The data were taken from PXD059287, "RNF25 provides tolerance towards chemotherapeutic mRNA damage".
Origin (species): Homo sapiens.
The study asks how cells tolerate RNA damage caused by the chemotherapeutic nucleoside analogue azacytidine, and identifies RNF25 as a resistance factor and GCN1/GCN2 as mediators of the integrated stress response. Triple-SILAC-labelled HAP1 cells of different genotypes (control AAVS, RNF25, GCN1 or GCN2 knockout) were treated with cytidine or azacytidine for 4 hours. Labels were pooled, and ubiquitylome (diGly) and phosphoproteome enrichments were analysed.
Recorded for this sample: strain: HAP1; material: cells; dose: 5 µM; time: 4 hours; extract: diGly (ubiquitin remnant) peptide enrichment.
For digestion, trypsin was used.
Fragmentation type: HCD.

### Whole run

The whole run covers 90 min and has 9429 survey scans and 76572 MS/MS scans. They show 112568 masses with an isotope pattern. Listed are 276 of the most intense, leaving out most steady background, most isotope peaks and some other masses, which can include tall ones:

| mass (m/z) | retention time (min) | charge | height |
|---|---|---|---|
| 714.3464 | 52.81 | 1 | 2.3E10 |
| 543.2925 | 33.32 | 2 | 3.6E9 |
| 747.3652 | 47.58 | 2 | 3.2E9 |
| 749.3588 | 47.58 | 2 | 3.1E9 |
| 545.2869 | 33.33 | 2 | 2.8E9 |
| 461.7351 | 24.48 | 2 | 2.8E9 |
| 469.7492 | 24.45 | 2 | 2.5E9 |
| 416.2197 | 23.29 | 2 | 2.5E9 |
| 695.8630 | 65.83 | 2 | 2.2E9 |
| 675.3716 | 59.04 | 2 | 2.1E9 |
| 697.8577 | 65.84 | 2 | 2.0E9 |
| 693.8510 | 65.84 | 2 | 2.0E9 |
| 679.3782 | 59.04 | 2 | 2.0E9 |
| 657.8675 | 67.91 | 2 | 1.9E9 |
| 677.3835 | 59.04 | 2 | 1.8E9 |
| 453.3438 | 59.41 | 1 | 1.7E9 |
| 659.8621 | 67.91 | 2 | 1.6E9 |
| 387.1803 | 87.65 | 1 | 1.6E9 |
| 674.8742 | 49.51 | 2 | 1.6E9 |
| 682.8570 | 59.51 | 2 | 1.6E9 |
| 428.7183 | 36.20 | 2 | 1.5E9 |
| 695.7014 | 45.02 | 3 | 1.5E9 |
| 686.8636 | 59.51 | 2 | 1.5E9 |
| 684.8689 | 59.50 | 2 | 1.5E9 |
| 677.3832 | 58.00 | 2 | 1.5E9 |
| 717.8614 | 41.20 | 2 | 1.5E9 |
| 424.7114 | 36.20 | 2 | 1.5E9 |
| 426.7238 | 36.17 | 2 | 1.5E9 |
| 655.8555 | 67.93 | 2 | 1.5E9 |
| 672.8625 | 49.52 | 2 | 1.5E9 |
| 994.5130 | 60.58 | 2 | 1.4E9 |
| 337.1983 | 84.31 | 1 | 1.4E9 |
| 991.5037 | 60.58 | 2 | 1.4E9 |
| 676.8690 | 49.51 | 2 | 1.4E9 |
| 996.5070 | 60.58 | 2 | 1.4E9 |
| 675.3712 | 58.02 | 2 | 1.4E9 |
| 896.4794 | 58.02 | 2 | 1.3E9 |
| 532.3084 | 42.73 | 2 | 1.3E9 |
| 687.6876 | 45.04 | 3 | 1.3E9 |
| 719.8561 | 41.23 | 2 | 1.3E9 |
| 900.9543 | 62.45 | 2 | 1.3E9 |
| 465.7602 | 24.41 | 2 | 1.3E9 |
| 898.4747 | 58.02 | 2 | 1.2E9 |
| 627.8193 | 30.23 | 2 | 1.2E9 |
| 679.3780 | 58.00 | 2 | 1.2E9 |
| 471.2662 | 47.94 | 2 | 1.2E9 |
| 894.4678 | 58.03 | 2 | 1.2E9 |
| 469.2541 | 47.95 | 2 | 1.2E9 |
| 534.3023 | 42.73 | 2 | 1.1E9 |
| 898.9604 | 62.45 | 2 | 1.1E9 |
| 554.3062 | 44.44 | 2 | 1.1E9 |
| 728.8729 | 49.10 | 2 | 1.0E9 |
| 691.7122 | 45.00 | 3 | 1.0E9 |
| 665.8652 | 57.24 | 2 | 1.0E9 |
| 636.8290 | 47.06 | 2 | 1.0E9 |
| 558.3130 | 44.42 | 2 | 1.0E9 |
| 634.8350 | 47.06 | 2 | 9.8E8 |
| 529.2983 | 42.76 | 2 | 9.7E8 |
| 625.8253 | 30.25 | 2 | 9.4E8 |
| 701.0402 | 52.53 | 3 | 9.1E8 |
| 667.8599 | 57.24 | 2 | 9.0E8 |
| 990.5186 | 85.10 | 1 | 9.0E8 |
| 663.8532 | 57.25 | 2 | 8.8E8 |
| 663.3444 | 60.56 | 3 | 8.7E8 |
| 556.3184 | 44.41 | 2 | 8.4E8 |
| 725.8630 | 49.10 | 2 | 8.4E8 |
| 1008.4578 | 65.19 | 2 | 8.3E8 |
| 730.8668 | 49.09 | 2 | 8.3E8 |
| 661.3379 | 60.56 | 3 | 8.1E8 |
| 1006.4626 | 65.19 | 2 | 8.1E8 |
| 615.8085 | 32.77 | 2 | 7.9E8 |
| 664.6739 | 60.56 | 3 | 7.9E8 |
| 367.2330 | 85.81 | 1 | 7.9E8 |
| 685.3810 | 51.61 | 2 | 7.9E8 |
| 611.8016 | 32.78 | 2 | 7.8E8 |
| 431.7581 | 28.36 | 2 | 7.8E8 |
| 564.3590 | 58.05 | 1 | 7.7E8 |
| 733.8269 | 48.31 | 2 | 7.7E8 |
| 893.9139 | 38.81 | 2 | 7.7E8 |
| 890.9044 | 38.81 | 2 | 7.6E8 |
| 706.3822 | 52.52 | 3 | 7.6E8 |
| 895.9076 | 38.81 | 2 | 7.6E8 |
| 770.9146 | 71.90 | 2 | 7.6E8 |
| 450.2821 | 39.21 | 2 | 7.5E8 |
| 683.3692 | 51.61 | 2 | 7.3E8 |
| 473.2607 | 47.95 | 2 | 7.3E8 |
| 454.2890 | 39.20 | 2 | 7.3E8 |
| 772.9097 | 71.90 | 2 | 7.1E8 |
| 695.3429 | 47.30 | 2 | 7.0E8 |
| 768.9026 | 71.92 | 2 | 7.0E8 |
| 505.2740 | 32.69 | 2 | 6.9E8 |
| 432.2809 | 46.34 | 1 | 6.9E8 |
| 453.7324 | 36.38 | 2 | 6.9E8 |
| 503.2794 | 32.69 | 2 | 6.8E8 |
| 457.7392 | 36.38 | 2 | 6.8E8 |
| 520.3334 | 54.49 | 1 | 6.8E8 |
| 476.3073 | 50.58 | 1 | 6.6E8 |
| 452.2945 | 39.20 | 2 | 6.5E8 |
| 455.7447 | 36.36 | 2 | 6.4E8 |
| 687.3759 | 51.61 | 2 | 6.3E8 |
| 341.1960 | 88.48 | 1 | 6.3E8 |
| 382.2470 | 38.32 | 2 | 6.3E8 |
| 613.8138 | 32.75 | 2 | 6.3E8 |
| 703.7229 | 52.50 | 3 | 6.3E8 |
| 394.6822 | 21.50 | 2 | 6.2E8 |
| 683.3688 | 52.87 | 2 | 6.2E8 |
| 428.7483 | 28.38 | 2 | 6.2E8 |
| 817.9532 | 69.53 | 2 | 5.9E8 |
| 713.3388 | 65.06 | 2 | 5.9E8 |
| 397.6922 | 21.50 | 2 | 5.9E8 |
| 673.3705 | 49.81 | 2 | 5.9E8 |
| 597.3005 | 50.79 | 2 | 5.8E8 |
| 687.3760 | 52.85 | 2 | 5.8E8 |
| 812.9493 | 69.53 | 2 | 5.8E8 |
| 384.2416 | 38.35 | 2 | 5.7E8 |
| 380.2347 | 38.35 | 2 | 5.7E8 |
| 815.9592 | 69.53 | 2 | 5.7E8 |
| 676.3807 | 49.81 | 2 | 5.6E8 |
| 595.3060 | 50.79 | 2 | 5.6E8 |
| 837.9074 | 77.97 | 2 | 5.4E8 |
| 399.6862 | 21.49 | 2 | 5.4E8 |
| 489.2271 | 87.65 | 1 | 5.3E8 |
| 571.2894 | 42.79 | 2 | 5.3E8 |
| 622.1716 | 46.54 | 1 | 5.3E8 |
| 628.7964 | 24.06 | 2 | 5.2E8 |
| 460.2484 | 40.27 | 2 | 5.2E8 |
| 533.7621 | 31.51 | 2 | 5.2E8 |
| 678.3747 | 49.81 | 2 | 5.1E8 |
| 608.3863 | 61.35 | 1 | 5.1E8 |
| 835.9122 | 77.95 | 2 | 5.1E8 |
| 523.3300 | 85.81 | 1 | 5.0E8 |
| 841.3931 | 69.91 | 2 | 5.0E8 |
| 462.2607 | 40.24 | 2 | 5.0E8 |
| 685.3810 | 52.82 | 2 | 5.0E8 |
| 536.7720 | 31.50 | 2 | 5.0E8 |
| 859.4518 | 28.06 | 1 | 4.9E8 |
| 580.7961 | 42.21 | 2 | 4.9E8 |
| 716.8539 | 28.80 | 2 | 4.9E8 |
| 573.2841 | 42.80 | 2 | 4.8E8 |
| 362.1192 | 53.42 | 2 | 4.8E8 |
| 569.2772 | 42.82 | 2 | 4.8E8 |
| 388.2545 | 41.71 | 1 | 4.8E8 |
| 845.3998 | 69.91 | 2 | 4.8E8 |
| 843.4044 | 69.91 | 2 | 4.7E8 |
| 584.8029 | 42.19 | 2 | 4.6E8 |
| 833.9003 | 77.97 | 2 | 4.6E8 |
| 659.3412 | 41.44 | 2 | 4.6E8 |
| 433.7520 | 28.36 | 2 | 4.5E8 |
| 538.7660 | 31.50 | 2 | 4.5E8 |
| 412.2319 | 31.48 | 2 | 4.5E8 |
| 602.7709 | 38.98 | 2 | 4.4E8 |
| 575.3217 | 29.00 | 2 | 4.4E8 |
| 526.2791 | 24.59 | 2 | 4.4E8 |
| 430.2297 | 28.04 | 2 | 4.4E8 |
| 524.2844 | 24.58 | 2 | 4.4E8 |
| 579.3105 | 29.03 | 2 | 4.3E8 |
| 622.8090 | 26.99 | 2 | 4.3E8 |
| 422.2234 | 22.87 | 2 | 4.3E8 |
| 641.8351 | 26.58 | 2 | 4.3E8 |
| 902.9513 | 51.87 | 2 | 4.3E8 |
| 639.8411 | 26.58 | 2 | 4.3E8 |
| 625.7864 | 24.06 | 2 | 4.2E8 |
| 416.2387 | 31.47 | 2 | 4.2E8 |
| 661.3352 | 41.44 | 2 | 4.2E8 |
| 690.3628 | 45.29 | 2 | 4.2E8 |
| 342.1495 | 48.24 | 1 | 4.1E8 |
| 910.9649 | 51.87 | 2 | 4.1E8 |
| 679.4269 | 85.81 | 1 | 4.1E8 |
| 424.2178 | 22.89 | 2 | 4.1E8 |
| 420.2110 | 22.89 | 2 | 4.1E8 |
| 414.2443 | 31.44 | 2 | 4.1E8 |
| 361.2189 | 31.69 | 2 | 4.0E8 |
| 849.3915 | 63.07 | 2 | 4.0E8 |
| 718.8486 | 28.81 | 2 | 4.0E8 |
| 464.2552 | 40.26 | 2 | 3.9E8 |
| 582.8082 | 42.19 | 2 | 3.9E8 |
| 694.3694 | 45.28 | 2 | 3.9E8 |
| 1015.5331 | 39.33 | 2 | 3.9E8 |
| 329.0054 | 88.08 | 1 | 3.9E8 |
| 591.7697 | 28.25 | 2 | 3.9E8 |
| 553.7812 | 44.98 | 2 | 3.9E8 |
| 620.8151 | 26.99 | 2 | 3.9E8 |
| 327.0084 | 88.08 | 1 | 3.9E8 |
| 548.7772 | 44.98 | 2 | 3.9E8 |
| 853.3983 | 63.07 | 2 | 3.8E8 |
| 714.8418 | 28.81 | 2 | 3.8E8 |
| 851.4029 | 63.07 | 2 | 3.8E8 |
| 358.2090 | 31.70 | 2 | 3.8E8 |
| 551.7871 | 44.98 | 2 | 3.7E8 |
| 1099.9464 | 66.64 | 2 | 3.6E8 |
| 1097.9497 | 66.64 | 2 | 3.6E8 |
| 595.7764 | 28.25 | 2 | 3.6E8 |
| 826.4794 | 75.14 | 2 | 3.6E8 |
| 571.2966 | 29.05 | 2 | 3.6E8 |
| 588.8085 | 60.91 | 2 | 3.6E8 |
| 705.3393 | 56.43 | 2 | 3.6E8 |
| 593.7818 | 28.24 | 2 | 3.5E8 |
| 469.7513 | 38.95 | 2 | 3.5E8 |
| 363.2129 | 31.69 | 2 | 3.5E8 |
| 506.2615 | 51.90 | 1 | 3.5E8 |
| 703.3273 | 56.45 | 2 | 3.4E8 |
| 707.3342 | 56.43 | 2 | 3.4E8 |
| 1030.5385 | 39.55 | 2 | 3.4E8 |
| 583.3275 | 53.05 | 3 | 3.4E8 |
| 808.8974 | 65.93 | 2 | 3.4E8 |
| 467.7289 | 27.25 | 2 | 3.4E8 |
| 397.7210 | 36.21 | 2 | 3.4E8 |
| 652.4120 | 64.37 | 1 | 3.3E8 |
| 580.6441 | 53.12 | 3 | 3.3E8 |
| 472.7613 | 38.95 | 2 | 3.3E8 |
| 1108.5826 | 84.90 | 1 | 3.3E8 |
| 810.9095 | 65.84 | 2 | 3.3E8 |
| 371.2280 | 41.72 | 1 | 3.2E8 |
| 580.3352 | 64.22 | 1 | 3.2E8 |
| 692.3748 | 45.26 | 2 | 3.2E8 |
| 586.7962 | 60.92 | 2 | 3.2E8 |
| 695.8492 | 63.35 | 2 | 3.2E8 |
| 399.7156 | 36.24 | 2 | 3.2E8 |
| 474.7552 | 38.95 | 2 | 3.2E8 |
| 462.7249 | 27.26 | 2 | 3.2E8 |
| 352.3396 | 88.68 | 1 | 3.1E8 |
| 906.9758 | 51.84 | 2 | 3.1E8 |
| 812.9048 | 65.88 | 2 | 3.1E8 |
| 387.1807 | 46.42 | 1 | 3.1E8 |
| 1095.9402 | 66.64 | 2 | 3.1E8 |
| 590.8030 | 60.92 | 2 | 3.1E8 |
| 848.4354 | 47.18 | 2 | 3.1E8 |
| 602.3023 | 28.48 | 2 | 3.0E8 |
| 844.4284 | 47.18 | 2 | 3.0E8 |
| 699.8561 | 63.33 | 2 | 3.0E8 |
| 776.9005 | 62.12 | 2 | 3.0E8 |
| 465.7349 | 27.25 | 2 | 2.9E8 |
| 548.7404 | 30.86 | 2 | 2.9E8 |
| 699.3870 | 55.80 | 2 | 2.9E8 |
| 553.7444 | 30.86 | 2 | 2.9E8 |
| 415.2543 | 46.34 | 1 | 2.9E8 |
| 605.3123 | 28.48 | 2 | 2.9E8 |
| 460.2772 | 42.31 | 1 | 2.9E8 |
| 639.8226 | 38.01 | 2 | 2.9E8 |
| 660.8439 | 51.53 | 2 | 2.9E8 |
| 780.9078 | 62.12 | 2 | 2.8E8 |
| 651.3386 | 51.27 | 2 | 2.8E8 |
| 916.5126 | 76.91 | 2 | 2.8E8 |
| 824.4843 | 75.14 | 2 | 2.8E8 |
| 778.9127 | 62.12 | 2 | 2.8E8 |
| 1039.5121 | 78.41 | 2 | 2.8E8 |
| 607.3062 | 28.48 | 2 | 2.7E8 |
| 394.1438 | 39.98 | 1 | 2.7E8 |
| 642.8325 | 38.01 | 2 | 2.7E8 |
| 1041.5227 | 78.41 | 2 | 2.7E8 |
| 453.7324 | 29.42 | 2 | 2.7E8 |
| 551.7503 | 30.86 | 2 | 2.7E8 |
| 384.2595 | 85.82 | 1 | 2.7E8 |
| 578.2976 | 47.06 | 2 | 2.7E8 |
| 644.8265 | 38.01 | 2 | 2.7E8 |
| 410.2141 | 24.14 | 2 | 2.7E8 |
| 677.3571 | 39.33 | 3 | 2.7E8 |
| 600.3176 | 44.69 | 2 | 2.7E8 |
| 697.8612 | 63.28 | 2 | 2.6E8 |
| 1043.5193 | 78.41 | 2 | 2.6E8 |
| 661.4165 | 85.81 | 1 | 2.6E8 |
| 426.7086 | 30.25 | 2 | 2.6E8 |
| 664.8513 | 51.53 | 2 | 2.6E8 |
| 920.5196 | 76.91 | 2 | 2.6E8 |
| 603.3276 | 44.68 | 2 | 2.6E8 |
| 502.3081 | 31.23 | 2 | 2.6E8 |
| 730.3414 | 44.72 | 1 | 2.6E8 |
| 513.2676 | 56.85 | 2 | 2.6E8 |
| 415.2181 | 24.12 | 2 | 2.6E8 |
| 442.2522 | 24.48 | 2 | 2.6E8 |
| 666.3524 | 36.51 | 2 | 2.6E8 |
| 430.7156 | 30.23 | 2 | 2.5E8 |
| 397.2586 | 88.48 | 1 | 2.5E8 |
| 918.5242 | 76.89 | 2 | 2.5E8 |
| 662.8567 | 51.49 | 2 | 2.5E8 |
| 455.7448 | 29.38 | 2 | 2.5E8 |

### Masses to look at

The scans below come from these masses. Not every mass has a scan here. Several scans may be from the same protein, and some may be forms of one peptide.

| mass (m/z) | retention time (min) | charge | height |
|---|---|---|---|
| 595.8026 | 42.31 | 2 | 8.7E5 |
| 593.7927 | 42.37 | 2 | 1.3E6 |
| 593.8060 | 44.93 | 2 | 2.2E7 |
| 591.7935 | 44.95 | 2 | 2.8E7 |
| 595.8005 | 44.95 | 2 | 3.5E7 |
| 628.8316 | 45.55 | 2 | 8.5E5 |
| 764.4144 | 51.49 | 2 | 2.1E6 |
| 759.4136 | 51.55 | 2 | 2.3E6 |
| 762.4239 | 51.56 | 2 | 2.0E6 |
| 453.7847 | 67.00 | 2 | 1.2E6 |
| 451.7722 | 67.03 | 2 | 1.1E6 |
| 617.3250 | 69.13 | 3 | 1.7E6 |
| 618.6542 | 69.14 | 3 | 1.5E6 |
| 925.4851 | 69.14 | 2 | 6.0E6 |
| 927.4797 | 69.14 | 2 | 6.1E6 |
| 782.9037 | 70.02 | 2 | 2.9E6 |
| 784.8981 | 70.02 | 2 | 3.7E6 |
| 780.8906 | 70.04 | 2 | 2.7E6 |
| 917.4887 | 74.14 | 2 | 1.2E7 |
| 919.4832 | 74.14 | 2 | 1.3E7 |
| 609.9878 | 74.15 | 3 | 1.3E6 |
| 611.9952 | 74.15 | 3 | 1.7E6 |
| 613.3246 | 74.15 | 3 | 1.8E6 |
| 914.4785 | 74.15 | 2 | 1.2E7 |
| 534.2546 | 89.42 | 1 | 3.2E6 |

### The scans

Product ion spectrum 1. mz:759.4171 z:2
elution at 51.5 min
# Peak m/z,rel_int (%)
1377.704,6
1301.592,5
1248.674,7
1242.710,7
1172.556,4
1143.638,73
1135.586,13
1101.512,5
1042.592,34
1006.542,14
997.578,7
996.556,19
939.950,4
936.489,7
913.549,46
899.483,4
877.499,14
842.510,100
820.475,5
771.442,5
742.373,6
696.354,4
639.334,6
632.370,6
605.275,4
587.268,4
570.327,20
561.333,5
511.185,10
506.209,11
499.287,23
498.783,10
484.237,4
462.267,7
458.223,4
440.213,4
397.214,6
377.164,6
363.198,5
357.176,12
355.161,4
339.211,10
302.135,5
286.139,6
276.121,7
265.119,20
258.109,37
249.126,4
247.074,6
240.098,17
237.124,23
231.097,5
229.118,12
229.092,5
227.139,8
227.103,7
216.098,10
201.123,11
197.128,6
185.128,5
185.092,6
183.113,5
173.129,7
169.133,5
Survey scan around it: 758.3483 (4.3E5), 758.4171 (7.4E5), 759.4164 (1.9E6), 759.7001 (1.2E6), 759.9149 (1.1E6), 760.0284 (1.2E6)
Sequence: SSTVTEAPIAVVTSR (almost certain, 99%)
Annotation:
173.129 → int. TV-CO
183.113 → int. TV-H2O
185.128 → int. IA
201.123 → int. TV
231.097 → int. TE
258.109 → b3-H2O
276.121 → b3
302.135 → int. TEA
357.176 → b4-H2O
363.198 → y3
458.223 → b5-H2O
462.267 → y4
561.333 → y5
587.268 → b6-H2O
605.275 → b6
632.370 → y6
842.510 → y8
913.549 → y9
1042.592 → y10
1143.638 → y11
1242.710 → y12

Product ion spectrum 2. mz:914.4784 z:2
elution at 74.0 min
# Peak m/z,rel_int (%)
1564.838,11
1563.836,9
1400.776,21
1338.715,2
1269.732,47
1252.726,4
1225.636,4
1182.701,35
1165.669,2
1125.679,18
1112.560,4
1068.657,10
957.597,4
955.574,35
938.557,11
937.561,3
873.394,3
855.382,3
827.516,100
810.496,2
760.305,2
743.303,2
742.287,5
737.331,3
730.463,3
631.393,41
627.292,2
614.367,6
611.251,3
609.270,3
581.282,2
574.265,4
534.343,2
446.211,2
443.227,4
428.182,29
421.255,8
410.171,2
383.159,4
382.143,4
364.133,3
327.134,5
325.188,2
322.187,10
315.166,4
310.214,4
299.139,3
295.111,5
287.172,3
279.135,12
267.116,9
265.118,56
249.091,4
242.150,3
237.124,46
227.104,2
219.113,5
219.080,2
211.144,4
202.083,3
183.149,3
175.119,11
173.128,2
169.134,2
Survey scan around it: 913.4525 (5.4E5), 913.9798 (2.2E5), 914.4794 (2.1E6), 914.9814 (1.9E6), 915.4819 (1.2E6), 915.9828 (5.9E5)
Sequence: TYYMSGGLQPVPIVFR (almost certain, 99%)
Annotation:
175.119 → y1
183.149 → int. PI-CO
202.083 → int. SGG
211.144 → int. PI
219.080 → int. MS
237.124 → a2
242.150 → int. LQ
265.118 → b2
267.116 → int. YM-CO
295.111 → int. YM
299.139 → int. YY-CO
310.214 → int. VPI
315.166 → int. SGGL
322.187 → y2
325.188 → int. QPV
327.134 → int. YY
364.133 → int. YMS-H2O
382.143 → int. YMS
410.171 → b3-H2O
421.255 → y3
428.182 → b3
534.343 → y4
614.367 → y5-NH3
631.393 → y5
730.463 → y6
742.287 → b7-H2O
760.305 → b7
827.516 → y7
955.574 → y8
1068.657 → y9
1125.679 → y10
1165.669 → y11-NH3
1182.701 → y11
1269.732 → y12
1400.776 → y13
1563.836 → y14
1564.838 → y14 isotope

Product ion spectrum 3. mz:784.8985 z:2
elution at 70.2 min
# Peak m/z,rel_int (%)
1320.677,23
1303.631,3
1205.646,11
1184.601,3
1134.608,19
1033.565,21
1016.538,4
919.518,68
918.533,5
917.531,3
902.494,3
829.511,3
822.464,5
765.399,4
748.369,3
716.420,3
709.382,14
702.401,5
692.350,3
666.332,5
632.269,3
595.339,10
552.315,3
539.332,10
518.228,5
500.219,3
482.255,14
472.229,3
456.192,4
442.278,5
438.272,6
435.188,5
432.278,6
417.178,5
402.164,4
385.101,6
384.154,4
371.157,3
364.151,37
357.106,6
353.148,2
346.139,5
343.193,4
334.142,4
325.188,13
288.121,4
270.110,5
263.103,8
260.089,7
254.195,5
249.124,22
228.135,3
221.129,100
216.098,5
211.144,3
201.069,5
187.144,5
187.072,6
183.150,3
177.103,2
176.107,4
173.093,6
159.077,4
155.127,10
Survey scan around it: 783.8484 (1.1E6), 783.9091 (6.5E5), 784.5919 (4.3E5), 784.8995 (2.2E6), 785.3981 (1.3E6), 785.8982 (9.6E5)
Sequence: TFDATNPLNLC[+125.0477]VK[+8.0142] (highly likely, 90%)
Annotation:
155.127 → y1
159.077 → int. DA-CO
173.093 → int. AT
183.150 → int. PL-CO
187.072 → int. DA
211.144 → int. PL
216.098 → int. TN
221.129 → a2
228.135 → int. LN
249.124 → b2
254.195 → y2
263.103 → int. FD
270.110 → int. DAT-H2O
288.121 → int. DAT
325.188 → int. NPL
334.142 → int. FDA
346.139 → b3-H2O
364.151 → b3
402.164 → int. DATN
417.178 → b4-H2O
435.188 → b4
438.272 → int. PLNL
456.192 → int. NLC[+125.0477]
482.255 → y3
518.228 → b5-H2O
595.339 → y4
632.269 → b6-H2O
666.332 → int. PLNLC[+125.0477]
692.350 → y5-NH3
709.382 → y5
765.399 → int. PLNLC[+125.0477]V
822.464 → y6
902.494 → y7-NH3
919.518 → y7
1016.538 → y8-NH3
1033.565 → y8
1134.608 → y9
1205.646 → y10
1320.677 → y11

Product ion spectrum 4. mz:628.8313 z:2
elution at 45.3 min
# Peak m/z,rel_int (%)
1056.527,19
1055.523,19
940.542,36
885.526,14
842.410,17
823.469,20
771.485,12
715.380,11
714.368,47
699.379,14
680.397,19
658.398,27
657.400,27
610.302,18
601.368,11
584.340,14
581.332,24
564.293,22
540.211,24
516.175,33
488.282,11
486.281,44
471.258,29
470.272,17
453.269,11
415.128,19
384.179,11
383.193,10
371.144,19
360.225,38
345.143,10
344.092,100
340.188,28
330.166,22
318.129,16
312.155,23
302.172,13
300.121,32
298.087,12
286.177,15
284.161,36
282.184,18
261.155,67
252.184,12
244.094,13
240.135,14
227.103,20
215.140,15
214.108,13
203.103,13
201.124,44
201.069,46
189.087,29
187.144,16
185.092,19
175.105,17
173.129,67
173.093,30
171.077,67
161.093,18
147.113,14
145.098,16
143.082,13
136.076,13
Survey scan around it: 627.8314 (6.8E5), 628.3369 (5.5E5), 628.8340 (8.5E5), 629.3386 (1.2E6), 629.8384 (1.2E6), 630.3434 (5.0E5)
Sequence: unknown

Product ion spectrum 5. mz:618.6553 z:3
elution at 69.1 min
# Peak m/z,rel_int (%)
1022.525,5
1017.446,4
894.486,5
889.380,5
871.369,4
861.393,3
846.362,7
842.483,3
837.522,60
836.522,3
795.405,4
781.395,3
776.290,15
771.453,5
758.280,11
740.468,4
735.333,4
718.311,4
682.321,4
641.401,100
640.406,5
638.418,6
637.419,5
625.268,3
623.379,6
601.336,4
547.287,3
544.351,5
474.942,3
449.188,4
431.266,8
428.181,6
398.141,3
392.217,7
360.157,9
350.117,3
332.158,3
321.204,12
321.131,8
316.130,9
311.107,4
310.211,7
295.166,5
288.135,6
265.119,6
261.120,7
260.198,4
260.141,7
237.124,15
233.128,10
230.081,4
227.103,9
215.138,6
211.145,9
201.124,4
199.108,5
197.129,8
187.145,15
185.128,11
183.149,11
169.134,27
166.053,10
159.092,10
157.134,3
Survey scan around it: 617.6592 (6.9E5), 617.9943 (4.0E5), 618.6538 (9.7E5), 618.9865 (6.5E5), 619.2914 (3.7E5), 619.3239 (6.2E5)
Sequence: TYYM(ox)SGGLQPVPIVFR(+10) (almost certain, 99%)
Annotation:
169.134 → int. PV-CO
183.149 → int. PI-CO
185.128 → y1
197.129 → int. PV
211.145 → int. PI
237.124 → a2
265.119 → b2
310.211 → int. VPI
311.107 → int. YM(ox)
321.204 → y5²⁺
398.141 → int. YM(ox)S
428.181 → b3
431.266 → y3
544.351 → y4
641.401 → y5
740.468 → y6
758.280 → b7-H2O
776.290 → b7
837.522 → y7
871.369 → b8-H2O
889.380 → b8
1017.446 → b9

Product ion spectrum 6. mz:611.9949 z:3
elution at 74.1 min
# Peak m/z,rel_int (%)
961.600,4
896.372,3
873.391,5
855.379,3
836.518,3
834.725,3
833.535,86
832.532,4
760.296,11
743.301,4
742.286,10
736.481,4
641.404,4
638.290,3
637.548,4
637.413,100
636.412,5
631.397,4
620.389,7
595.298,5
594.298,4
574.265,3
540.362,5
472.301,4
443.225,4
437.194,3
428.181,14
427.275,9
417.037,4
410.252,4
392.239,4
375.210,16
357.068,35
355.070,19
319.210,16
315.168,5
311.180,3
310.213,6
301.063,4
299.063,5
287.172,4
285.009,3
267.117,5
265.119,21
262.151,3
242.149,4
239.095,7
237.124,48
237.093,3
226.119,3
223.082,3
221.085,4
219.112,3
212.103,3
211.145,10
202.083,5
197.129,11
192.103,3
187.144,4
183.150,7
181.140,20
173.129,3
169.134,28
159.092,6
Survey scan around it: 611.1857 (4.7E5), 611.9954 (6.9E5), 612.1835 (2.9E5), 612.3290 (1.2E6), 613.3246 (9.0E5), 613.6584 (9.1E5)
Relative to scan 2, this peptide measures about 6.02 Da heavier. Shared peaks include that scan's b2, b3 and b7. Moved by the same mass: that scan's y1 to 181.140, y3 to 427.275, y4 to 540.362, y5 to 637.413, y6 to 736.481.
Sequence: TYYMSGGLQPVPIVFR(+6) (almost certain, 99%)
Annotation:
169.134 → int. PV-CO
181.140 → y1
183.150 → int. PI-CO
197.129 → int. PV
202.083 → int. SGG
211.145 → int. PI
226.119 → int. QP
237.124 → a2
242.149 → int. LQ
265.119 → b2
310.213 → int. VPI
311.180 → y2-NH3
315.168 → int. SGGL
319.210 → y5²⁺
410.252 → y3-NH3
427.275 → y3
428.181 → b3
540.362 → y4
620.389 → y5-NH3
637.413 → y5
736.481 → y6
742.286 → b7-H2O
760.296 → b7
833.535 → y7
855.379 → b8-H2O
873.391 → b8
961.600 → y8

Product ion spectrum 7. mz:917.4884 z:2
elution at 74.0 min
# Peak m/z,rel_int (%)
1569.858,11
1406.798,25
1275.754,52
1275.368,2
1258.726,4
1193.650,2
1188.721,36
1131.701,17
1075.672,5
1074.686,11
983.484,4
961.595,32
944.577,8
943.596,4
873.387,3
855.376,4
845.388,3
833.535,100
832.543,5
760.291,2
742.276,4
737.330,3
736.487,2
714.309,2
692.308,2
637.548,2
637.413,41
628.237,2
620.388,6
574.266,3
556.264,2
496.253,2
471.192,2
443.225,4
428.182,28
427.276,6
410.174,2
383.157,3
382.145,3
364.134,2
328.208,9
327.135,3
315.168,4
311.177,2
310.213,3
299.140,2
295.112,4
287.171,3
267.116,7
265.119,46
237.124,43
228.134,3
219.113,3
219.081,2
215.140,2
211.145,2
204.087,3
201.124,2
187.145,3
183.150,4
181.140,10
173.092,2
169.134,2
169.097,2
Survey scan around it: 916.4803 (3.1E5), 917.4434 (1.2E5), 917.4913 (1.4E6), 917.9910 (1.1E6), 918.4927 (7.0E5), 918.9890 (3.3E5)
The same neutral mass as scan 6, in a different charge state and at about the same time. The peaks in common include that scan's b3, b8, y1, y3, y5, y6, y7 and y8.
Sequence: TYYMSGGLQPVPIVFR(+6) (almost certain, 99%)
Annotation:
181.140 → y1
183.150 → int. PI-CO
211.145 → int. PI
219.081 → int. MS
228.134 → int. GGL
237.124 → a2
265.119 → b2
267.116 → int. YM-CO
295.112 → int. YM
299.140 → int. YY-CO
310.213 → int. VPI
315.168 → int. SGGL
327.135 → int. YY
328.208 → y2
364.134 → int. YMS-H2O
382.145 → int. YMS
410.174 → b3-H2O
427.276 → y3
428.182 → b3
620.388 → y5-NH3
637.413 → y5
736.487 → y6
833.535 → y7
845.388 → a8
855.376 → b8-H2O
873.387 → b8
961.595 → y8
1074.686 → y9
1131.701 → y10
1188.721 → y11
1258.726 → y12-NH3
1275.754 → y12
1406.798 → y13
1569.858 → y14

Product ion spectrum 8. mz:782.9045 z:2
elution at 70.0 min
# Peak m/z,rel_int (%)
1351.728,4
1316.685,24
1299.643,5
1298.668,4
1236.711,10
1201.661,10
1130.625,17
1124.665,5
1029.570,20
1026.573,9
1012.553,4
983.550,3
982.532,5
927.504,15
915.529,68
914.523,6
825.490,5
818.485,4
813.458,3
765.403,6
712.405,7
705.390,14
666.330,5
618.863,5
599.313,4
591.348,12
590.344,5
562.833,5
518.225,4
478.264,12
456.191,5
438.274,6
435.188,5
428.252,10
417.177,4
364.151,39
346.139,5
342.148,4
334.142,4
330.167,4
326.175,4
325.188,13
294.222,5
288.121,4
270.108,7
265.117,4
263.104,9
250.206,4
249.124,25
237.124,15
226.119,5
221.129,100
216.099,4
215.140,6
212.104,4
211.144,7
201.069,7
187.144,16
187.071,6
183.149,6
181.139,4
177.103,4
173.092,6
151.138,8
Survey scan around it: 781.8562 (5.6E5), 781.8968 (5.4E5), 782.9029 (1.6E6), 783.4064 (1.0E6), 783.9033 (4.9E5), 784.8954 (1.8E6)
Compared with scan 3, the neutral mass is about 3.99 Da lighter. The peaks in common include that scan's b2, b3 and b4. Moved by the same mass: scan 3's y1 to 151.138, y2 to 250.206, y3 to 478.264, y4 to 591.348, y5 to 705.390.
Sequence: TFDATNPLNLC[+125.0477]VK[+4.0251] (highly likely, 90%)
Annotation:
151.138 → y1
173.092 → int. AT
183.149 → int. PL-CO
187.071 → int. DA
211.144 → int. PL
212.104 → int. NP
216.099 → int. TN
221.129 → a2
249.124 → b2
250.206 → y2
263.104 → int. FD
270.108 → int. DAT-H2O
288.121 → int. DAT
325.188 → int. NPL
334.142 → int. FDA
342.148 → int. LC[+125.0477]
346.139 → b3-H2O
364.151 → b3
417.177 → b4-H2O
435.188 → b4
438.274 → int. PLNL
456.191 → int. NLC[+125.0477]
478.264 → y3
518.225 → b5-H2O
591.348 → y4
666.330 → int. PLNLC[+125.0477]
705.390 → y5
765.403 → int. PLNLC[+125.0477]V
915.529 → y7
1012.553 → y8-NH3
1029.570 → y8
1130.625 → y9
1201.661 → y10
1298.668 → y11-H2O
1316.685 → y11

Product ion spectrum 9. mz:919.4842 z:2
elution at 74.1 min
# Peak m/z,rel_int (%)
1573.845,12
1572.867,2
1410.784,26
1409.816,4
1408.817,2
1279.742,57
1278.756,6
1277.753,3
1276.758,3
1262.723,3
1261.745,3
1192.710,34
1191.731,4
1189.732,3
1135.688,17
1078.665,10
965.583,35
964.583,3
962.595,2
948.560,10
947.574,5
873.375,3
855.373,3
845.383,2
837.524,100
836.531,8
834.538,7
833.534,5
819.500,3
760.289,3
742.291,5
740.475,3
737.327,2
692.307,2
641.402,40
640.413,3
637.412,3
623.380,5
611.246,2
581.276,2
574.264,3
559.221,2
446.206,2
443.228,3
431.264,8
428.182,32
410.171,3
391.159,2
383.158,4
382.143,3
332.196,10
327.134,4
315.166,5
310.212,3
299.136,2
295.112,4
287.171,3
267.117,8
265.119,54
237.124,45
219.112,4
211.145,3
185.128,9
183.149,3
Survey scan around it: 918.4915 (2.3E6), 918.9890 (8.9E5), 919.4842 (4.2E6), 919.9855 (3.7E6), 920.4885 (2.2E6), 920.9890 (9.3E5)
Compared with scan 2, this peptide measures about 10.01 Da heavier. The peaks in common include scan 2's b2 and b3. Shifted by that mass: scan 2's y1 to 185.128, y2 to 332.196, y3 to 431.264, y5 to 641.402, y6 to 740.475.
Sequence: TYYMSGGLQPVPIVFR(+10) (almost certain, 99%)
Annotation:
183.149 → int. PI-CO
185.128 → y1
211.145 → int. PI
237.124 → a2
265.119 → b2
267.117 → int. YM-CO
295.112 → int. YM
310.212 → int. VPI
315.166 → y2-NH3
327.134 → int. YY
332.196 → y2
382.143 → int. YMS
410.171 → b3-H2O
428.182 → b3
431.264 → y3
559.221 → b4
641.402 → y5
740.475 → y6
742.291 → b7-H2O
837.524 → y7
845.383 → a8
855.373 → b8-H2O
873.375 → b8
948.560 → y8-NH3
965.583 → y8
1078.665 → y9
1135.688 → y10
1192.710 → y11
1262.723 → y12-NH3
1279.742 → y12
1410.784 → y13
1573.845 → y14

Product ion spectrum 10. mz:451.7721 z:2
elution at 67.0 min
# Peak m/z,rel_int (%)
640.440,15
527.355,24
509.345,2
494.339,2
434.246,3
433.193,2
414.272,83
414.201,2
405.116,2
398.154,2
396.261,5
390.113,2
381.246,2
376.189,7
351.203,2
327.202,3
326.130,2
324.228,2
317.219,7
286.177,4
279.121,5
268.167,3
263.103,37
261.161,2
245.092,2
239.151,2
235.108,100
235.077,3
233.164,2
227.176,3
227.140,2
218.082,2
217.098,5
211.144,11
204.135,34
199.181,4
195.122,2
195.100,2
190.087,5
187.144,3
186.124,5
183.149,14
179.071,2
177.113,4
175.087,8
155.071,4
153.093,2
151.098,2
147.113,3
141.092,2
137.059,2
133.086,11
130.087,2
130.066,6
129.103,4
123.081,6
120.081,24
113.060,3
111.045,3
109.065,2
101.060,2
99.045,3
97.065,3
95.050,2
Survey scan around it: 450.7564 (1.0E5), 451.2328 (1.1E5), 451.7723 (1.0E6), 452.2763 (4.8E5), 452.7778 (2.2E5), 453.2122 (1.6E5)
Sequence: DFLIPIGK (almost certain, 99%)
Annotation:
120.081 → imm(F)
129.103 → y1-H2O
130.087 → y1-NH3
147.113 → y1
183.149 → int. IP-CO
186.124 → y2-H2O
199.181 → int. LI-CO
204.135 → y2
211.144 → int. IP
227.176 → int. LI
233.164 → int. FL-CO
235.108 → a2
245.092 → b2-H2O
261.161 → int. FL
263.103 → b2
268.167 → int. PIG
317.219 → y3
324.228 → int. LIP
376.189 → b3
396.261 → y4-H2O
414.272 → y4
527.355 → y5
640.440 → y6

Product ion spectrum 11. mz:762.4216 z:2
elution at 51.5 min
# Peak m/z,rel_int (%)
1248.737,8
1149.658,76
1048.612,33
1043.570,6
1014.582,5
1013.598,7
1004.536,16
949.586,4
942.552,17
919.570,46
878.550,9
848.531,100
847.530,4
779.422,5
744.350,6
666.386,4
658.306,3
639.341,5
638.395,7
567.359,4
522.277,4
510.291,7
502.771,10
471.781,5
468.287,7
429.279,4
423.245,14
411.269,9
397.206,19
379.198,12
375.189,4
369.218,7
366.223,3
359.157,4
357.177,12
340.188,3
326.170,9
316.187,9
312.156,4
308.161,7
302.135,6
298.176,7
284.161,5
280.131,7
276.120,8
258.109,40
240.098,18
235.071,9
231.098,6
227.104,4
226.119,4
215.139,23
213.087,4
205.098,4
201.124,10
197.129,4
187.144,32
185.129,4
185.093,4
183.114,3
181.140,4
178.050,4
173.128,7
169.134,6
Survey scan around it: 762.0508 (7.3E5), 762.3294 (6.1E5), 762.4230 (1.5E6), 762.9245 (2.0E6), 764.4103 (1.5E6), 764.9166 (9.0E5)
Against scan 1, this peptide measures about 6.01 Da heavier. The peaks in common include scan 1's b3. Moved by the same mass: that scan's y4 to 468.287, y6 to 638.395, y8 to 848.531, y9 to 919.570, y10 to 1048.612.
Sequence: SSTVTEAPIAVVTSR(+6) (almost certain, 99%)
Annotation:
173.128 → int. TV-CO
181.140 → y1
183.114 → int. TV-H2O
185.129 → int. IA
201.124 → int. TV
213.087 → int. TE-H2O
231.098 → int. TE
258.109 → b3-H2O
276.120 → b3
302.135 → int. TEA
357.177 → b4-H2O
369.218 → y3
375.189 → b4
468.287 → y4
567.359 → y5
638.395 → y6
658.306 → b7-H2O
666.386 → y13-H2O²⁺
848.531 → y8
919.570 → y9
1048.612 → y10
1149.658 → y11
1248.737 → y12

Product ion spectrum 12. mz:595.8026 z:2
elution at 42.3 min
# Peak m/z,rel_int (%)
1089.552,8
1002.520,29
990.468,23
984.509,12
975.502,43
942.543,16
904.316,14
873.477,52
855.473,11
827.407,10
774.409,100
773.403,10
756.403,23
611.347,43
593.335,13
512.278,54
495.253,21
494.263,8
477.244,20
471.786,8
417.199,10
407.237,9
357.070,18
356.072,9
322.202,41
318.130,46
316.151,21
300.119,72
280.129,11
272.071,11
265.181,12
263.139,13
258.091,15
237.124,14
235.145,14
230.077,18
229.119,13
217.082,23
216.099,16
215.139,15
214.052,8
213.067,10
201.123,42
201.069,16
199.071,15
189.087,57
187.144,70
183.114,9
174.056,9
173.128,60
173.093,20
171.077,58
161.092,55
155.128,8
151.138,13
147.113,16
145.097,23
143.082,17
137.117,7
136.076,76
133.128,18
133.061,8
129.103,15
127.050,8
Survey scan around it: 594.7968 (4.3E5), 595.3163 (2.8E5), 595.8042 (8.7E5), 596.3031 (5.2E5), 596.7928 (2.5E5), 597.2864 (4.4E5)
Sequence: TSEVYVWGGGK(+8) (almost certain, 99%)
Annotation:
136.076 → imm(Y)
137.117 → y1-H2O
155.128 → y1
161.092 → a2
171.077 → b2-H2O
189.087 → b2
199.071 → int. SE-H2O
201.123 → int. EV-CO
217.082 → int. SE
229.119 → int. EV
235.145 → int. VY-CO
263.139 → int. VY
300.119 → b3-H2O
316.151 → int. SEV
318.130 → b3
417.199 → b4
495.253 → y5-NH3
512.278 → y5
611.347 → y6
774.409 → y7
873.477 → y8
984.509 → y9-H2O
1002.520 → y9
1089.552 → y10

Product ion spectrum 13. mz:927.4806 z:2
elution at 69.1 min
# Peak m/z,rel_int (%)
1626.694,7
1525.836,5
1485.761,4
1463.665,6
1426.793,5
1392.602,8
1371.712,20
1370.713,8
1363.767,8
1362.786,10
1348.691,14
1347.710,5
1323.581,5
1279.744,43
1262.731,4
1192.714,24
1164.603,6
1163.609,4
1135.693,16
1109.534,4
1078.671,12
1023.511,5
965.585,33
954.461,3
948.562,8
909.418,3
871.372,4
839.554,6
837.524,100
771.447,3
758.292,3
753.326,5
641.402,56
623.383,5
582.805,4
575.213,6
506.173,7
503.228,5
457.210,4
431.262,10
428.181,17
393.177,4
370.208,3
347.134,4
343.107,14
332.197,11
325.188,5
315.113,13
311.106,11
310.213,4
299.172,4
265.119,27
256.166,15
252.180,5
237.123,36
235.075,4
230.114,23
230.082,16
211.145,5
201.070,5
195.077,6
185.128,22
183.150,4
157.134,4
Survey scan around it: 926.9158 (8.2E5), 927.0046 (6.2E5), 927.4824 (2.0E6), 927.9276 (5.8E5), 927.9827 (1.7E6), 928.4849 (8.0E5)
The same neutral mass as scan 5, at another charge and at about the same time. The peaks in common include that scan's b2, b3, y1, y3, y5 and y7.
Sequence: TYYM(ox)SGGLQPVPIVFR(+10) (almost certain, 99%)
Annotation:
183.150 → int. PI-CO
185.128 → y1
211.145 → int. PI
235.075 → int. M(ox)S
237.123 → a2
265.119 → b2
299.172 → int. GLQ
310.213 → int. VPI
311.106 → int. YM(ox)
325.188 → int. QPV
332.197 → y2
428.181 → b3
431.262 → y3
575.213 → b4
641.402 → y5
758.292 → b7-H2O
837.524 → y7
871.372 → b8-H2O
948.562 → y8-NH3
965.585 → y8
1078.671 → y9
1135.693 → y10
1192.714 → y11
1262.731 → y12-NH3
1279.744 → y12
1362.786 → y13-CH4SO
1426.793 → y13

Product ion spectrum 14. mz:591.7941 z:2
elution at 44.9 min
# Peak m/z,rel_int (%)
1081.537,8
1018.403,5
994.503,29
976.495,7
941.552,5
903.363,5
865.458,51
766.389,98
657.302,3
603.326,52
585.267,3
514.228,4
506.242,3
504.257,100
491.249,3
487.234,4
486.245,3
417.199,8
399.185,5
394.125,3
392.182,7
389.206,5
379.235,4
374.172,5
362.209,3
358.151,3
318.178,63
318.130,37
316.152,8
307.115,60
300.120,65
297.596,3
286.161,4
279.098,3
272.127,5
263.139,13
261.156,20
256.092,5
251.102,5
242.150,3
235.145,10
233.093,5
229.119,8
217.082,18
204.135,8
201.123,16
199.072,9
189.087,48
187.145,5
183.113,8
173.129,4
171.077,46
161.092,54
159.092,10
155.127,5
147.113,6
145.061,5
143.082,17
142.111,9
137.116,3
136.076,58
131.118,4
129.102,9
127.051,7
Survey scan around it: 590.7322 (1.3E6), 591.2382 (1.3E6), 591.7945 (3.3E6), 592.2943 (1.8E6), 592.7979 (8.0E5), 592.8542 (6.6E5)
Against scan 12, this peptide measures about 8.02 Da lighter. The peaks in common include scan 12's b2, b3 and b4. Moved by the same mass: scan 12's y1 to 147.113, y5 to 504.257, y6 to 603.326, y7 to 766.389, y8 to 865.458.
Sequence: TSEVYVWGGGK (almost certain, 99%)
Annotation:
129.102 → y1-H2O
136.076 → imm(Y)
147.113 → y1
159.092 → imm(W)
161.092 → a2
171.077 → b2-H2O
189.087 → b2
199.072 → int. SE-H2O
201.123 → int. EV-CO
204.135 → y2
217.082 → int. SE
229.119 → int. EV
235.145 → int. VY-CO
261.156 → y3
263.139 → int. VY
300.120 → b3-H2O
316.152 → int. SEV
318.130 → b3
318.178 → y4
358.151 → int. WGGG
362.209 → int. VYV
374.172 → int. EVY-H2O
389.206 → a4
392.182 → int. EVY
399.185 → b4-H2O
417.199 → b4
487.234 → y5-NH3
491.249 → int. EVYV
504.257 → y5
506.242 → int. YVWG
603.326 → y6
766.389 → y7
865.458 → y8
976.495 → y9-H2O
994.503 → y9
1081.537 → y10

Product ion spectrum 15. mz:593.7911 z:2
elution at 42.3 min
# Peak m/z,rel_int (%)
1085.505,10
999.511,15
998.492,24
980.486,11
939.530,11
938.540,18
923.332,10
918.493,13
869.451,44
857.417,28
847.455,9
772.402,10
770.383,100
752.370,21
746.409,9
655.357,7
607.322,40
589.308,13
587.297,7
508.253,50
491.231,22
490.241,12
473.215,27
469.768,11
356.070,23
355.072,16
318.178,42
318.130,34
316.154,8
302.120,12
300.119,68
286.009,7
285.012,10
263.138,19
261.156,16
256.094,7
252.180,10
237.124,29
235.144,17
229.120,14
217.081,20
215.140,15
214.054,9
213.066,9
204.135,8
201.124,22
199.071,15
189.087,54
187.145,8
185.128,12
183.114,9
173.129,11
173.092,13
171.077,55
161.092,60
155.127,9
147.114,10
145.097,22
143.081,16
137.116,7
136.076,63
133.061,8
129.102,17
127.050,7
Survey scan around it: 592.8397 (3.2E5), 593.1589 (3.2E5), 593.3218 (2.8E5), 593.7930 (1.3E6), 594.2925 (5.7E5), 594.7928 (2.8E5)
Relative to scan 14, this peptide measures about 3.99 Da heavier. The peaks in common include that scan's b2, b3, y1, y2, y3 and y4. Shifted by that mass: that scan's y5 to 508.253, y6 to 607.322, y7 to 770.383, y8 to 869.451, y9 to 998.492.
Sequence: TSEVYVW(kyn)GGGK (highly likely, 90%)
Annotation:
129.102 → y1-H2O
136.076 → imm(Y)
147.114 → y1
161.092 → a2
171.077 → b2-H2O
189.087 → b2
199.071 → int. SE-H2O
201.124 → int. EV-CO
204.135 → y2
217.081 → int. SE
229.120 → int. EV
235.144 → int. VY-CO
261.156 → y3
263.138 → int. VY
300.119 → b3-H2O
316.154 → int. SEV
318.130 → b3
318.178 → y4
491.231 → y5-NH3
508.253 → y5
607.322 → y6
770.383 → y7
869.451 → y8
980.486 → y9-H2O
998.492 → y9

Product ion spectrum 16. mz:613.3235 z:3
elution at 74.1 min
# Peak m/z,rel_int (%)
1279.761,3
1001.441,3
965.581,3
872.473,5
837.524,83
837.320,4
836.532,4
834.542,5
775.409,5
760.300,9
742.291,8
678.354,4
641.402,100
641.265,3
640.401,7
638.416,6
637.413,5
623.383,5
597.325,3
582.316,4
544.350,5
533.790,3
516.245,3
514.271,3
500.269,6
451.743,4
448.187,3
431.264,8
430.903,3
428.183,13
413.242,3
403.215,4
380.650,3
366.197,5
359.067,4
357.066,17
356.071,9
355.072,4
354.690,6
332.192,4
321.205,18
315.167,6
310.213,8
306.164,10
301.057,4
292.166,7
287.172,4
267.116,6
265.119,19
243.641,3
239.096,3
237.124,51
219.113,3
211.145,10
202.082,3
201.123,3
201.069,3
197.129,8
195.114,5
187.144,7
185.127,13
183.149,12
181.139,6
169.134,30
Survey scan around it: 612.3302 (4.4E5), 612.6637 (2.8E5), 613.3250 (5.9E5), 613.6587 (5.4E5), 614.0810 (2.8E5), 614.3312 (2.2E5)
Same neutral mass as scan 9, at another charge and at about the same time. Recurring here: scan 9's b2, b3, y1, y3, y5, y7 and y8.
Sequence: TYYMSGGLQPVPIVFR(+10) (almost certain, 99%)
Annotation:
169.134 → int. PV-CO
183.149 → int. PI-CO
185.127 → y1
197.129 → int. PV
202.082 → int. SGG
211.145 → int. PI
237.124 → a2
265.119 → b2
310.213 → int. VPI
315.167 → y2-NH3
321.205 → y5²⁺
428.183 → b3
431.264 → y3
544.350 → y4
641.402 → y5
742.291 → b7-H2O
760.300 → b7
837.524 → y7
965.581 → y8
1001.441 → b9

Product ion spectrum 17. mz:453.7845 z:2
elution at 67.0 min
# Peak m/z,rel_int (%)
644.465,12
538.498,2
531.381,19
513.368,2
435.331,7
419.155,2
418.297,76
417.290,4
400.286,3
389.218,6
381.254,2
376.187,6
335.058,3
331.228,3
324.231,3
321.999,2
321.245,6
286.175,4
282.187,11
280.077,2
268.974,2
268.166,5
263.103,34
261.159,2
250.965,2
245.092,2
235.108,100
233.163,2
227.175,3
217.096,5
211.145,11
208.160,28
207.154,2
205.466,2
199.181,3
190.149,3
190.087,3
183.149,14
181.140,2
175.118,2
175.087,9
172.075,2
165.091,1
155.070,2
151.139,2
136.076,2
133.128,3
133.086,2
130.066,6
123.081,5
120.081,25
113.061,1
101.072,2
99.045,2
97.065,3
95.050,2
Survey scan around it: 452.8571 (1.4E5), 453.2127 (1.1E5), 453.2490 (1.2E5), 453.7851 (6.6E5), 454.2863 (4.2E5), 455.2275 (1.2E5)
Against scan 10, the neutral mass is about 4.02 Da heavier. Shared peaks include that scan's b2 and b3. Shifted by that mass: that scan's y1 to 151.139, y2 to 208.160, y3 to 321.245, y4 to 418.297, y5 to 531.381.
Sequence: DFLIPIGK(+4) (almost certain, 99%)
Annotation:
120.081 → imm(F)
133.128 → y1-H2O
151.139 → y1
183.149 → int. IP-CO
190.149 → y2-H2O
199.181 → int. LI-CO
208.160 → y2
211.145 → int. IP
227.175 → int. LI
233.163 → int. FL-CO
235.108 → a2
245.092 → b2-H2O
261.159 → int. FL
263.103 → b2
268.166 → int. PIG
321.245 → y3
324.231 → int. LIP
376.187 → b3
400.286 → y4-H2O
418.297 → y4
531.381 → y5
644.465 → y6

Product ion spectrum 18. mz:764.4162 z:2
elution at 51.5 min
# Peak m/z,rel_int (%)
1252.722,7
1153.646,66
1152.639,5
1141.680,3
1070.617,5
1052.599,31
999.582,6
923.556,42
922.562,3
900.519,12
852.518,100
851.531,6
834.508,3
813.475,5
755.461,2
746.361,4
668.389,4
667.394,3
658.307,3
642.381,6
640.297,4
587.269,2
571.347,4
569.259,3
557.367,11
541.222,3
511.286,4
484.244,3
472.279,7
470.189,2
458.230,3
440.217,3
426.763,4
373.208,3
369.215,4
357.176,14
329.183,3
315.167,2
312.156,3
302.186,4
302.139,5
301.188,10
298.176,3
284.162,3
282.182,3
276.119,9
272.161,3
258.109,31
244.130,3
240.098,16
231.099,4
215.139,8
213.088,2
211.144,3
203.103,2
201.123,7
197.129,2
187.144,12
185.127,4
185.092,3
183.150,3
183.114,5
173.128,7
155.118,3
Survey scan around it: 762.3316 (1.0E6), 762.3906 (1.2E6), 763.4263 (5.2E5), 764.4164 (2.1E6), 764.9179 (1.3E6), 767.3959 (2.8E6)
Compared with scan 1, this peptide measures about 10.00 Da heavier. Recurring here: that scan's b3. Shifted by that mass: that scan's y6 to 642.381, y8 to 852.518, y9 to 923.556, y10 to 1052.599, y11 to 1153.646.
Sequence: SSTVTEAPIAVVTSR(+10) (almost certain, 99%)
Annotation:
173.128 → int. TV-CO
183.114 → int. TV-H2O
183.150 → int. PI-CO
185.127 → y1
201.123 → int. TV
203.103 → int. TE-CO
211.144 → int. PI
213.088 → int. TE-H2O
231.099 → int. TE
258.109 → b3-H2O
272.161 → y2
276.119 → b3
282.182 → int. API
357.176 → b4-H2O
373.208 → y3
426.763 → y8²⁺
458.230 → b5-H2O
472.279 → y4
571.347 → y5
587.269 → b6-H2O
642.381 → y6
658.307 → b7-H2O
755.461 → y7
834.508 → y8-H2O
852.518 → y8
923.556 → y9
1052.599 → y10
1153.646 → y11
1252.722 → y12

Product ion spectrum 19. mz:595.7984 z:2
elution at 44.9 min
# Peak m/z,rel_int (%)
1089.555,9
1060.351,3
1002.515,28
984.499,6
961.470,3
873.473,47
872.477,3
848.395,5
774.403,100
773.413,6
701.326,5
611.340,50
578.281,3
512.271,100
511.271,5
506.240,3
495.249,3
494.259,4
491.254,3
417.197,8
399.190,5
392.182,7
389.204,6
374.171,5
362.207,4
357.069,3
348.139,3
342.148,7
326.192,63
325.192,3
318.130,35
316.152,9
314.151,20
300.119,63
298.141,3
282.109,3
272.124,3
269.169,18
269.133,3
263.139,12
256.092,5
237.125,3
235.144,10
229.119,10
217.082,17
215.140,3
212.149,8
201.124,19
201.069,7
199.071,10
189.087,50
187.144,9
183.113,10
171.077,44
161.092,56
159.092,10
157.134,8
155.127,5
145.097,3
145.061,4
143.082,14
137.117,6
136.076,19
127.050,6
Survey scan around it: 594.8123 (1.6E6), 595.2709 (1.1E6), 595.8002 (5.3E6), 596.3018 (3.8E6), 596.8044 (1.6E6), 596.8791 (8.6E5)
The same precursor as scan 12, but 3 min later. Shared peaks include that scan's b4, y1, y5, y6, y7, y8, y9 and y10.
Sequence: TSEVYVWGGGK(+8) (almost certain, 99%)
Annotation:
136.076 → imm(Y)
137.117 → y1-H2O
155.127 → y1
159.092 → imm(W)
161.092 → a2
171.077 → b2-H2O
189.087 → b2
199.071 → int. SE-H2O
201.124 → int. EV-CO
212.149 → y2
217.082 → int. SE
229.119 → int. EV
235.144 → int. VY-CO
263.139 → int. VY
269.169 → y3
298.141 → int. SEV-H2O
300.119 → b3-H2O
316.152 → int. SEV
318.130 → b3
326.192 → y4
362.207 → int. VYV
374.171 → int. EVY-H2O
389.204 → a4
392.182 → int. EVY
399.190 → b4-H2O
417.197 → b4
491.254 → int. EVYV
495.249 → y5-NH3
506.240 → int. YVWG
512.271 → y5
611.340 → y6
774.403 → y7
873.473 → y8
984.499 → y9-H2O
1002.515 → y9
1089.555 → y10

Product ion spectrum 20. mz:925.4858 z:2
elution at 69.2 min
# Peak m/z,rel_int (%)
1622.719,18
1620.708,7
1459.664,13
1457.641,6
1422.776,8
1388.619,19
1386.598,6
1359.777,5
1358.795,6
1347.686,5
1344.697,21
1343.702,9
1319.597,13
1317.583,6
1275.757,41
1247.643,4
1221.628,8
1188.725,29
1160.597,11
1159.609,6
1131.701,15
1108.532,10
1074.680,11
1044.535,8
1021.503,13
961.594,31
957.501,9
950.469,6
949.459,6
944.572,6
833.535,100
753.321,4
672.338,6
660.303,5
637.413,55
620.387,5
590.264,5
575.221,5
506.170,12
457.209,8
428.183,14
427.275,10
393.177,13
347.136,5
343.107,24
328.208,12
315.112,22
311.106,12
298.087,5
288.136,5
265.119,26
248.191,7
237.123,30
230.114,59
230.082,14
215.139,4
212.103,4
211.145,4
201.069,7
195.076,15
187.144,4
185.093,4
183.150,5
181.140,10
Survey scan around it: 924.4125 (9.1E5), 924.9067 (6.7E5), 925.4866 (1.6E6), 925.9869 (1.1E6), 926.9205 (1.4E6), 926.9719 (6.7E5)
Compared with scan 6, this peptide measures about 15.99 Da heavier. The peaks in common include that scan's b2, b3, y1, y3, y5, y7 and y8.
Sequence: TYYM(ox)SGGLQPVPIVFR(+6) (almost certain, 99%)
Annotation:
181.140 → y1
183.150 → int. PI-CO
211.145 → int. PI
237.123 → a2
265.119 → b2
311.106 → int. YM(ox)
328.208 → y2
427.275 → y3
428.183 → b3
575.221 → b4
620.387 → y5-NH3
637.413 → y5
833.535 → y7
944.572 → y8-NH3
961.594 → y8
1074.680 → y9
1131.701 → y10
1188.725 → y11
1275.757 → y12
1358.795 → y13-CH4SO

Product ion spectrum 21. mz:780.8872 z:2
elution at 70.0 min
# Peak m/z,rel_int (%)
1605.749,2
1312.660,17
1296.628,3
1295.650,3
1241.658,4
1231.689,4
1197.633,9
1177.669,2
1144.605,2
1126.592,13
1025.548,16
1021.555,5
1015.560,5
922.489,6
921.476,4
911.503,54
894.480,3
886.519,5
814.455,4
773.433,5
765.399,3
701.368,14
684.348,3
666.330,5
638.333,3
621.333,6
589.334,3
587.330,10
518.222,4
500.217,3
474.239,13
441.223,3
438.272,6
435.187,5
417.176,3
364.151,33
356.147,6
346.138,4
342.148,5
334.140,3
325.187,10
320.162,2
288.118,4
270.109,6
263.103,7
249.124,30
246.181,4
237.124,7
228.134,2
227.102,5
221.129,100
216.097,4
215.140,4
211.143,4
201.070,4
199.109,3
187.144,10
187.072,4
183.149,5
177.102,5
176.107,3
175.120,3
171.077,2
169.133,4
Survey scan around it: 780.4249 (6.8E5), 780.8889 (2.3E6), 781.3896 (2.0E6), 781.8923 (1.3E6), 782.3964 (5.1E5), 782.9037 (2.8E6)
Relative to scan 8, the neutral mass is about 4.03 Da lighter. The peaks in common include scan 8's b2, b3 and b4. Shifted by that mass: that scan's y3 to 474.239, y5 to 701.368, y7 to 911.503, y8 to 1025.548, y9 to 1126.592.
Sequence: TFDATNPLNLC[+125.0477]VK (highly likely, 90%)
Annotation:
183.149 → int. PL-CO
187.072 → int. DA
211.143 → int. PL
216.097 → int. TN
221.129 → a2
228.134 → int. LN
246.181 → y2
249.124 → b2
263.103 → int. FD
270.109 → int. DAT-H2O
288.118 → int. DAT
325.187 → int. NPL
334.140 → int. FDA
342.148 → int. LC[+125.0477]
346.138 → b3-H2O
364.151 → b3
417.176 → b4-H2O
435.187 → b4
438.272 → int. PLNL
474.239 → y3
518.222 → b5-H2O
666.330 → int. PLNLC[+125.0477]
701.368 → y5
765.399 → int. PLNLC[+125.0477]V
814.455 → y6
894.480 → y7-NH3
911.503 → y7
1025.548 → y8
1126.592 → y9
1197.633 → y10
1312.660 → y11

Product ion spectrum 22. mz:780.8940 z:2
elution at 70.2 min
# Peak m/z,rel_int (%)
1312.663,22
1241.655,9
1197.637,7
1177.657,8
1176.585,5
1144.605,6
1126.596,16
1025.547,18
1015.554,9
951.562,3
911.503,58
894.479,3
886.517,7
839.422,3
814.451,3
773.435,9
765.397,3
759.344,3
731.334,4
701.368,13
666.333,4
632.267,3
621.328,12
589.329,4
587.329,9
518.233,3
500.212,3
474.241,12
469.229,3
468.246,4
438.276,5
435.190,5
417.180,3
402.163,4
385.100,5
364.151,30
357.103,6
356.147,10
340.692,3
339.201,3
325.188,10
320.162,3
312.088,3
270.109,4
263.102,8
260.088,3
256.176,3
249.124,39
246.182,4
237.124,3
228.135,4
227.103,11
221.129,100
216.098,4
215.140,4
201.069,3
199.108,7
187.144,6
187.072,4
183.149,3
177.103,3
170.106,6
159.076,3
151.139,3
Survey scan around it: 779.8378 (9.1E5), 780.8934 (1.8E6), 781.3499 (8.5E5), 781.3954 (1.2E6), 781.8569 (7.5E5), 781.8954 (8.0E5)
The same precursor as scan 21 and at about the same time. Shared peaks include that scan's y3, y5, y6, y7, y8, y9, y10 and y11.
Sequence: TFDATNPLNLC[+125.0477]VK (highly likely, 90%)
Annotation:
159.076 → int. DA-CO
187.072 → int. DA
216.098 → int. TN
221.129 → a2
228.135 → int. LN
246.182 → y2
249.124 → b2
263.102 → int. FD
325.188 → int. NPL
364.151 → b3
402.163 → int. DATN
417.180 → b4-H2O
435.190 → b4
438.276 → int. PLNL
474.241 → y3
587.329 → y4
632.267 → b6-H2O
666.333 → int. PLNLC[+125.0477]
701.368 → y5
765.397 → int. PLNLC[+125.0477]V
814.451 → y6
894.479 → y7-NH3
911.503 → y7
1025.547 → y8
1126.596 → y9
1197.637 → y10
1312.663 → y11

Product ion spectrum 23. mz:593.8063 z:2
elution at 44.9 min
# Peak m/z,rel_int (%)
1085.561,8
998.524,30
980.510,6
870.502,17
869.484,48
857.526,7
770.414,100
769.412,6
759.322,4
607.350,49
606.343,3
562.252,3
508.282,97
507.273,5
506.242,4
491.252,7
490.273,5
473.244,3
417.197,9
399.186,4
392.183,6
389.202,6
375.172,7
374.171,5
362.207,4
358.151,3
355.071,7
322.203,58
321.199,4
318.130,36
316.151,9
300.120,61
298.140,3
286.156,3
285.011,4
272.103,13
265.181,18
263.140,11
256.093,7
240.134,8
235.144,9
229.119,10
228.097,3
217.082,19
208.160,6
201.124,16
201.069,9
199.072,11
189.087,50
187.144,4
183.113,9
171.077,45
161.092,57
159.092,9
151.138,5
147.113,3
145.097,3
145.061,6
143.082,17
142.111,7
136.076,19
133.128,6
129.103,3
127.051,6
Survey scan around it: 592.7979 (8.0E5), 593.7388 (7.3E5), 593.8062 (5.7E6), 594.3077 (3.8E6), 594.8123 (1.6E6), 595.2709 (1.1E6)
Compared with scan 14, this peptide measures about 4.02 Da heavier. Recurring here: that scan's b2, b3 and b4. Moved by the same mass: that scan's y1 to 151.138, y2 to 208.160, y3 to 265.181, y4 to 322.203, y5 to 508.282.
Sequence: TSEVYVWGGGK(+4) (almost certain, 99%)
Annotation:
133.128 → y1-H2O
136.076 → imm(Y)
151.138 → y1
159.092 → imm(W)
161.092 → a2
171.077 → b2-H2O
189.087 → b2
199.072 → int. SE-H2O
201.124 → int. EV-CO
208.160 → y2
217.082 → int. SE
229.119 → int. EV
235.144 → int. VY-CO
263.140 → int. VY
265.181 → y3
286.156 → int. VW
298.140 → int. SEV-H2O
300.120 → b3-H2O
316.151 → int. SEV
318.130 → b3
322.203 → y4
358.151 → int. WGGG
362.207 → int. VYV
374.171 → int. EVY-H2O
389.202 → a4
392.183 → int. EVY
399.186 → b4-H2O
417.197 → b4
491.252 → y5-NH3
506.242 → int. YVWG
508.282 → y5
562.252 → b5-H2O
607.350 → y6
770.414 → y7
869.484 → y8
980.510 → y9-H2O
998.524 → y9
1085.561 → y10

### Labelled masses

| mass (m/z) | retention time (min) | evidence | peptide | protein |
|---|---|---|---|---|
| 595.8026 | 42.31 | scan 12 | TSEVYVWGGGK(+8) | NEK9 |
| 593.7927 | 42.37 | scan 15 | TSEVYVW(kyn)GGGK | NEK9 |
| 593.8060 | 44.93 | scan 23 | TSEVYVWGGGK(+4) | NEK9 |
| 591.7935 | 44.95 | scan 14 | TSEVYVWGGGK | NEK9 |
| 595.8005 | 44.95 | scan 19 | TSEVYVWGGGK(+8) | NEK9 |
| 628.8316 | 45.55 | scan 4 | not assigned | - |
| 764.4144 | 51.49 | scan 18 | SSTVTEAPIAVVTSR(+10) | NEK9 |
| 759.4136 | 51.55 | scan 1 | SSTVTEAPIAVVTSR | NEK9 |
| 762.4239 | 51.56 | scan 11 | SSTVTEAPIAVVTSR(+6) | NEK9 |
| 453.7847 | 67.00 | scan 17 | DFLIPIGK(+4) | PDHB |
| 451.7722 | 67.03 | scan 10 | DFLIPIGK | PDHB |
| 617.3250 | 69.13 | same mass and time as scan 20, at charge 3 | TYYM(ox)SGGLQPVPIVFR(+6) | PDHB |
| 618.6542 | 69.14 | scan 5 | TYYM(ox)SGGLQPVPIVFR(+10) | PDHB |
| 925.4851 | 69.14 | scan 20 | TYYM(ox)SGGLQPVPIVFR(+6) | PDHB |
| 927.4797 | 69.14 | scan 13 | TYYM(ox)SGGLQPVPIVFR(+10) | PDHB |
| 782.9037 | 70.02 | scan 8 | TFDATNPLNLC[+125.0477]VK[+4.0251] | NEK9 |
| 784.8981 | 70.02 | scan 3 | TFDATNPLNLC[+125.0477]VK[+8.0142] | NEK9 |
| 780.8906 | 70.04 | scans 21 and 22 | TFDATNPLNLC[+125.0477]VK | NEK9 |
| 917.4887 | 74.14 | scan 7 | TYYMSGGLQPVPIVFR(+6) | PDHB |
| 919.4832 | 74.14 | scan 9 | TYYMSGGLQPVPIVFR(+10) | PDHB |
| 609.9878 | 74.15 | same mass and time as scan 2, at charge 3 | TYYMSGGLQPVPIVFR | PDHB |
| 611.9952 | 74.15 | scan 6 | TYYMSGGLQPVPIVFR(+6) | PDHB |
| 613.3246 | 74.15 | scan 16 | TYYMSGGLQPVPIVFR(+10) | PDHB |
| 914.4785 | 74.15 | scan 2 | TYYMSGGLQPVPIVFR | PDHB |
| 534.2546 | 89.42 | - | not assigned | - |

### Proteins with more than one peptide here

- Scans 1, 3, 8, 11, 12, 14, 15, 18, 19, 21, 22 and 23: 3 peptides of Serine/threonine-protein kinase Nek9 (NEK9, Q8TD19). These scans cover residues 250-262 and 331-356 of its 979 residues.
- Scans 2, 5, 6, 7, 9, 10, 13, 16, 17 and 20: 2 peptides of Pyruvate dehydrogenase E1 component subunit beta, mitochondrial (PDHB, P11177). These scans cover residues 130-145 and 220-227 of its 359 residues.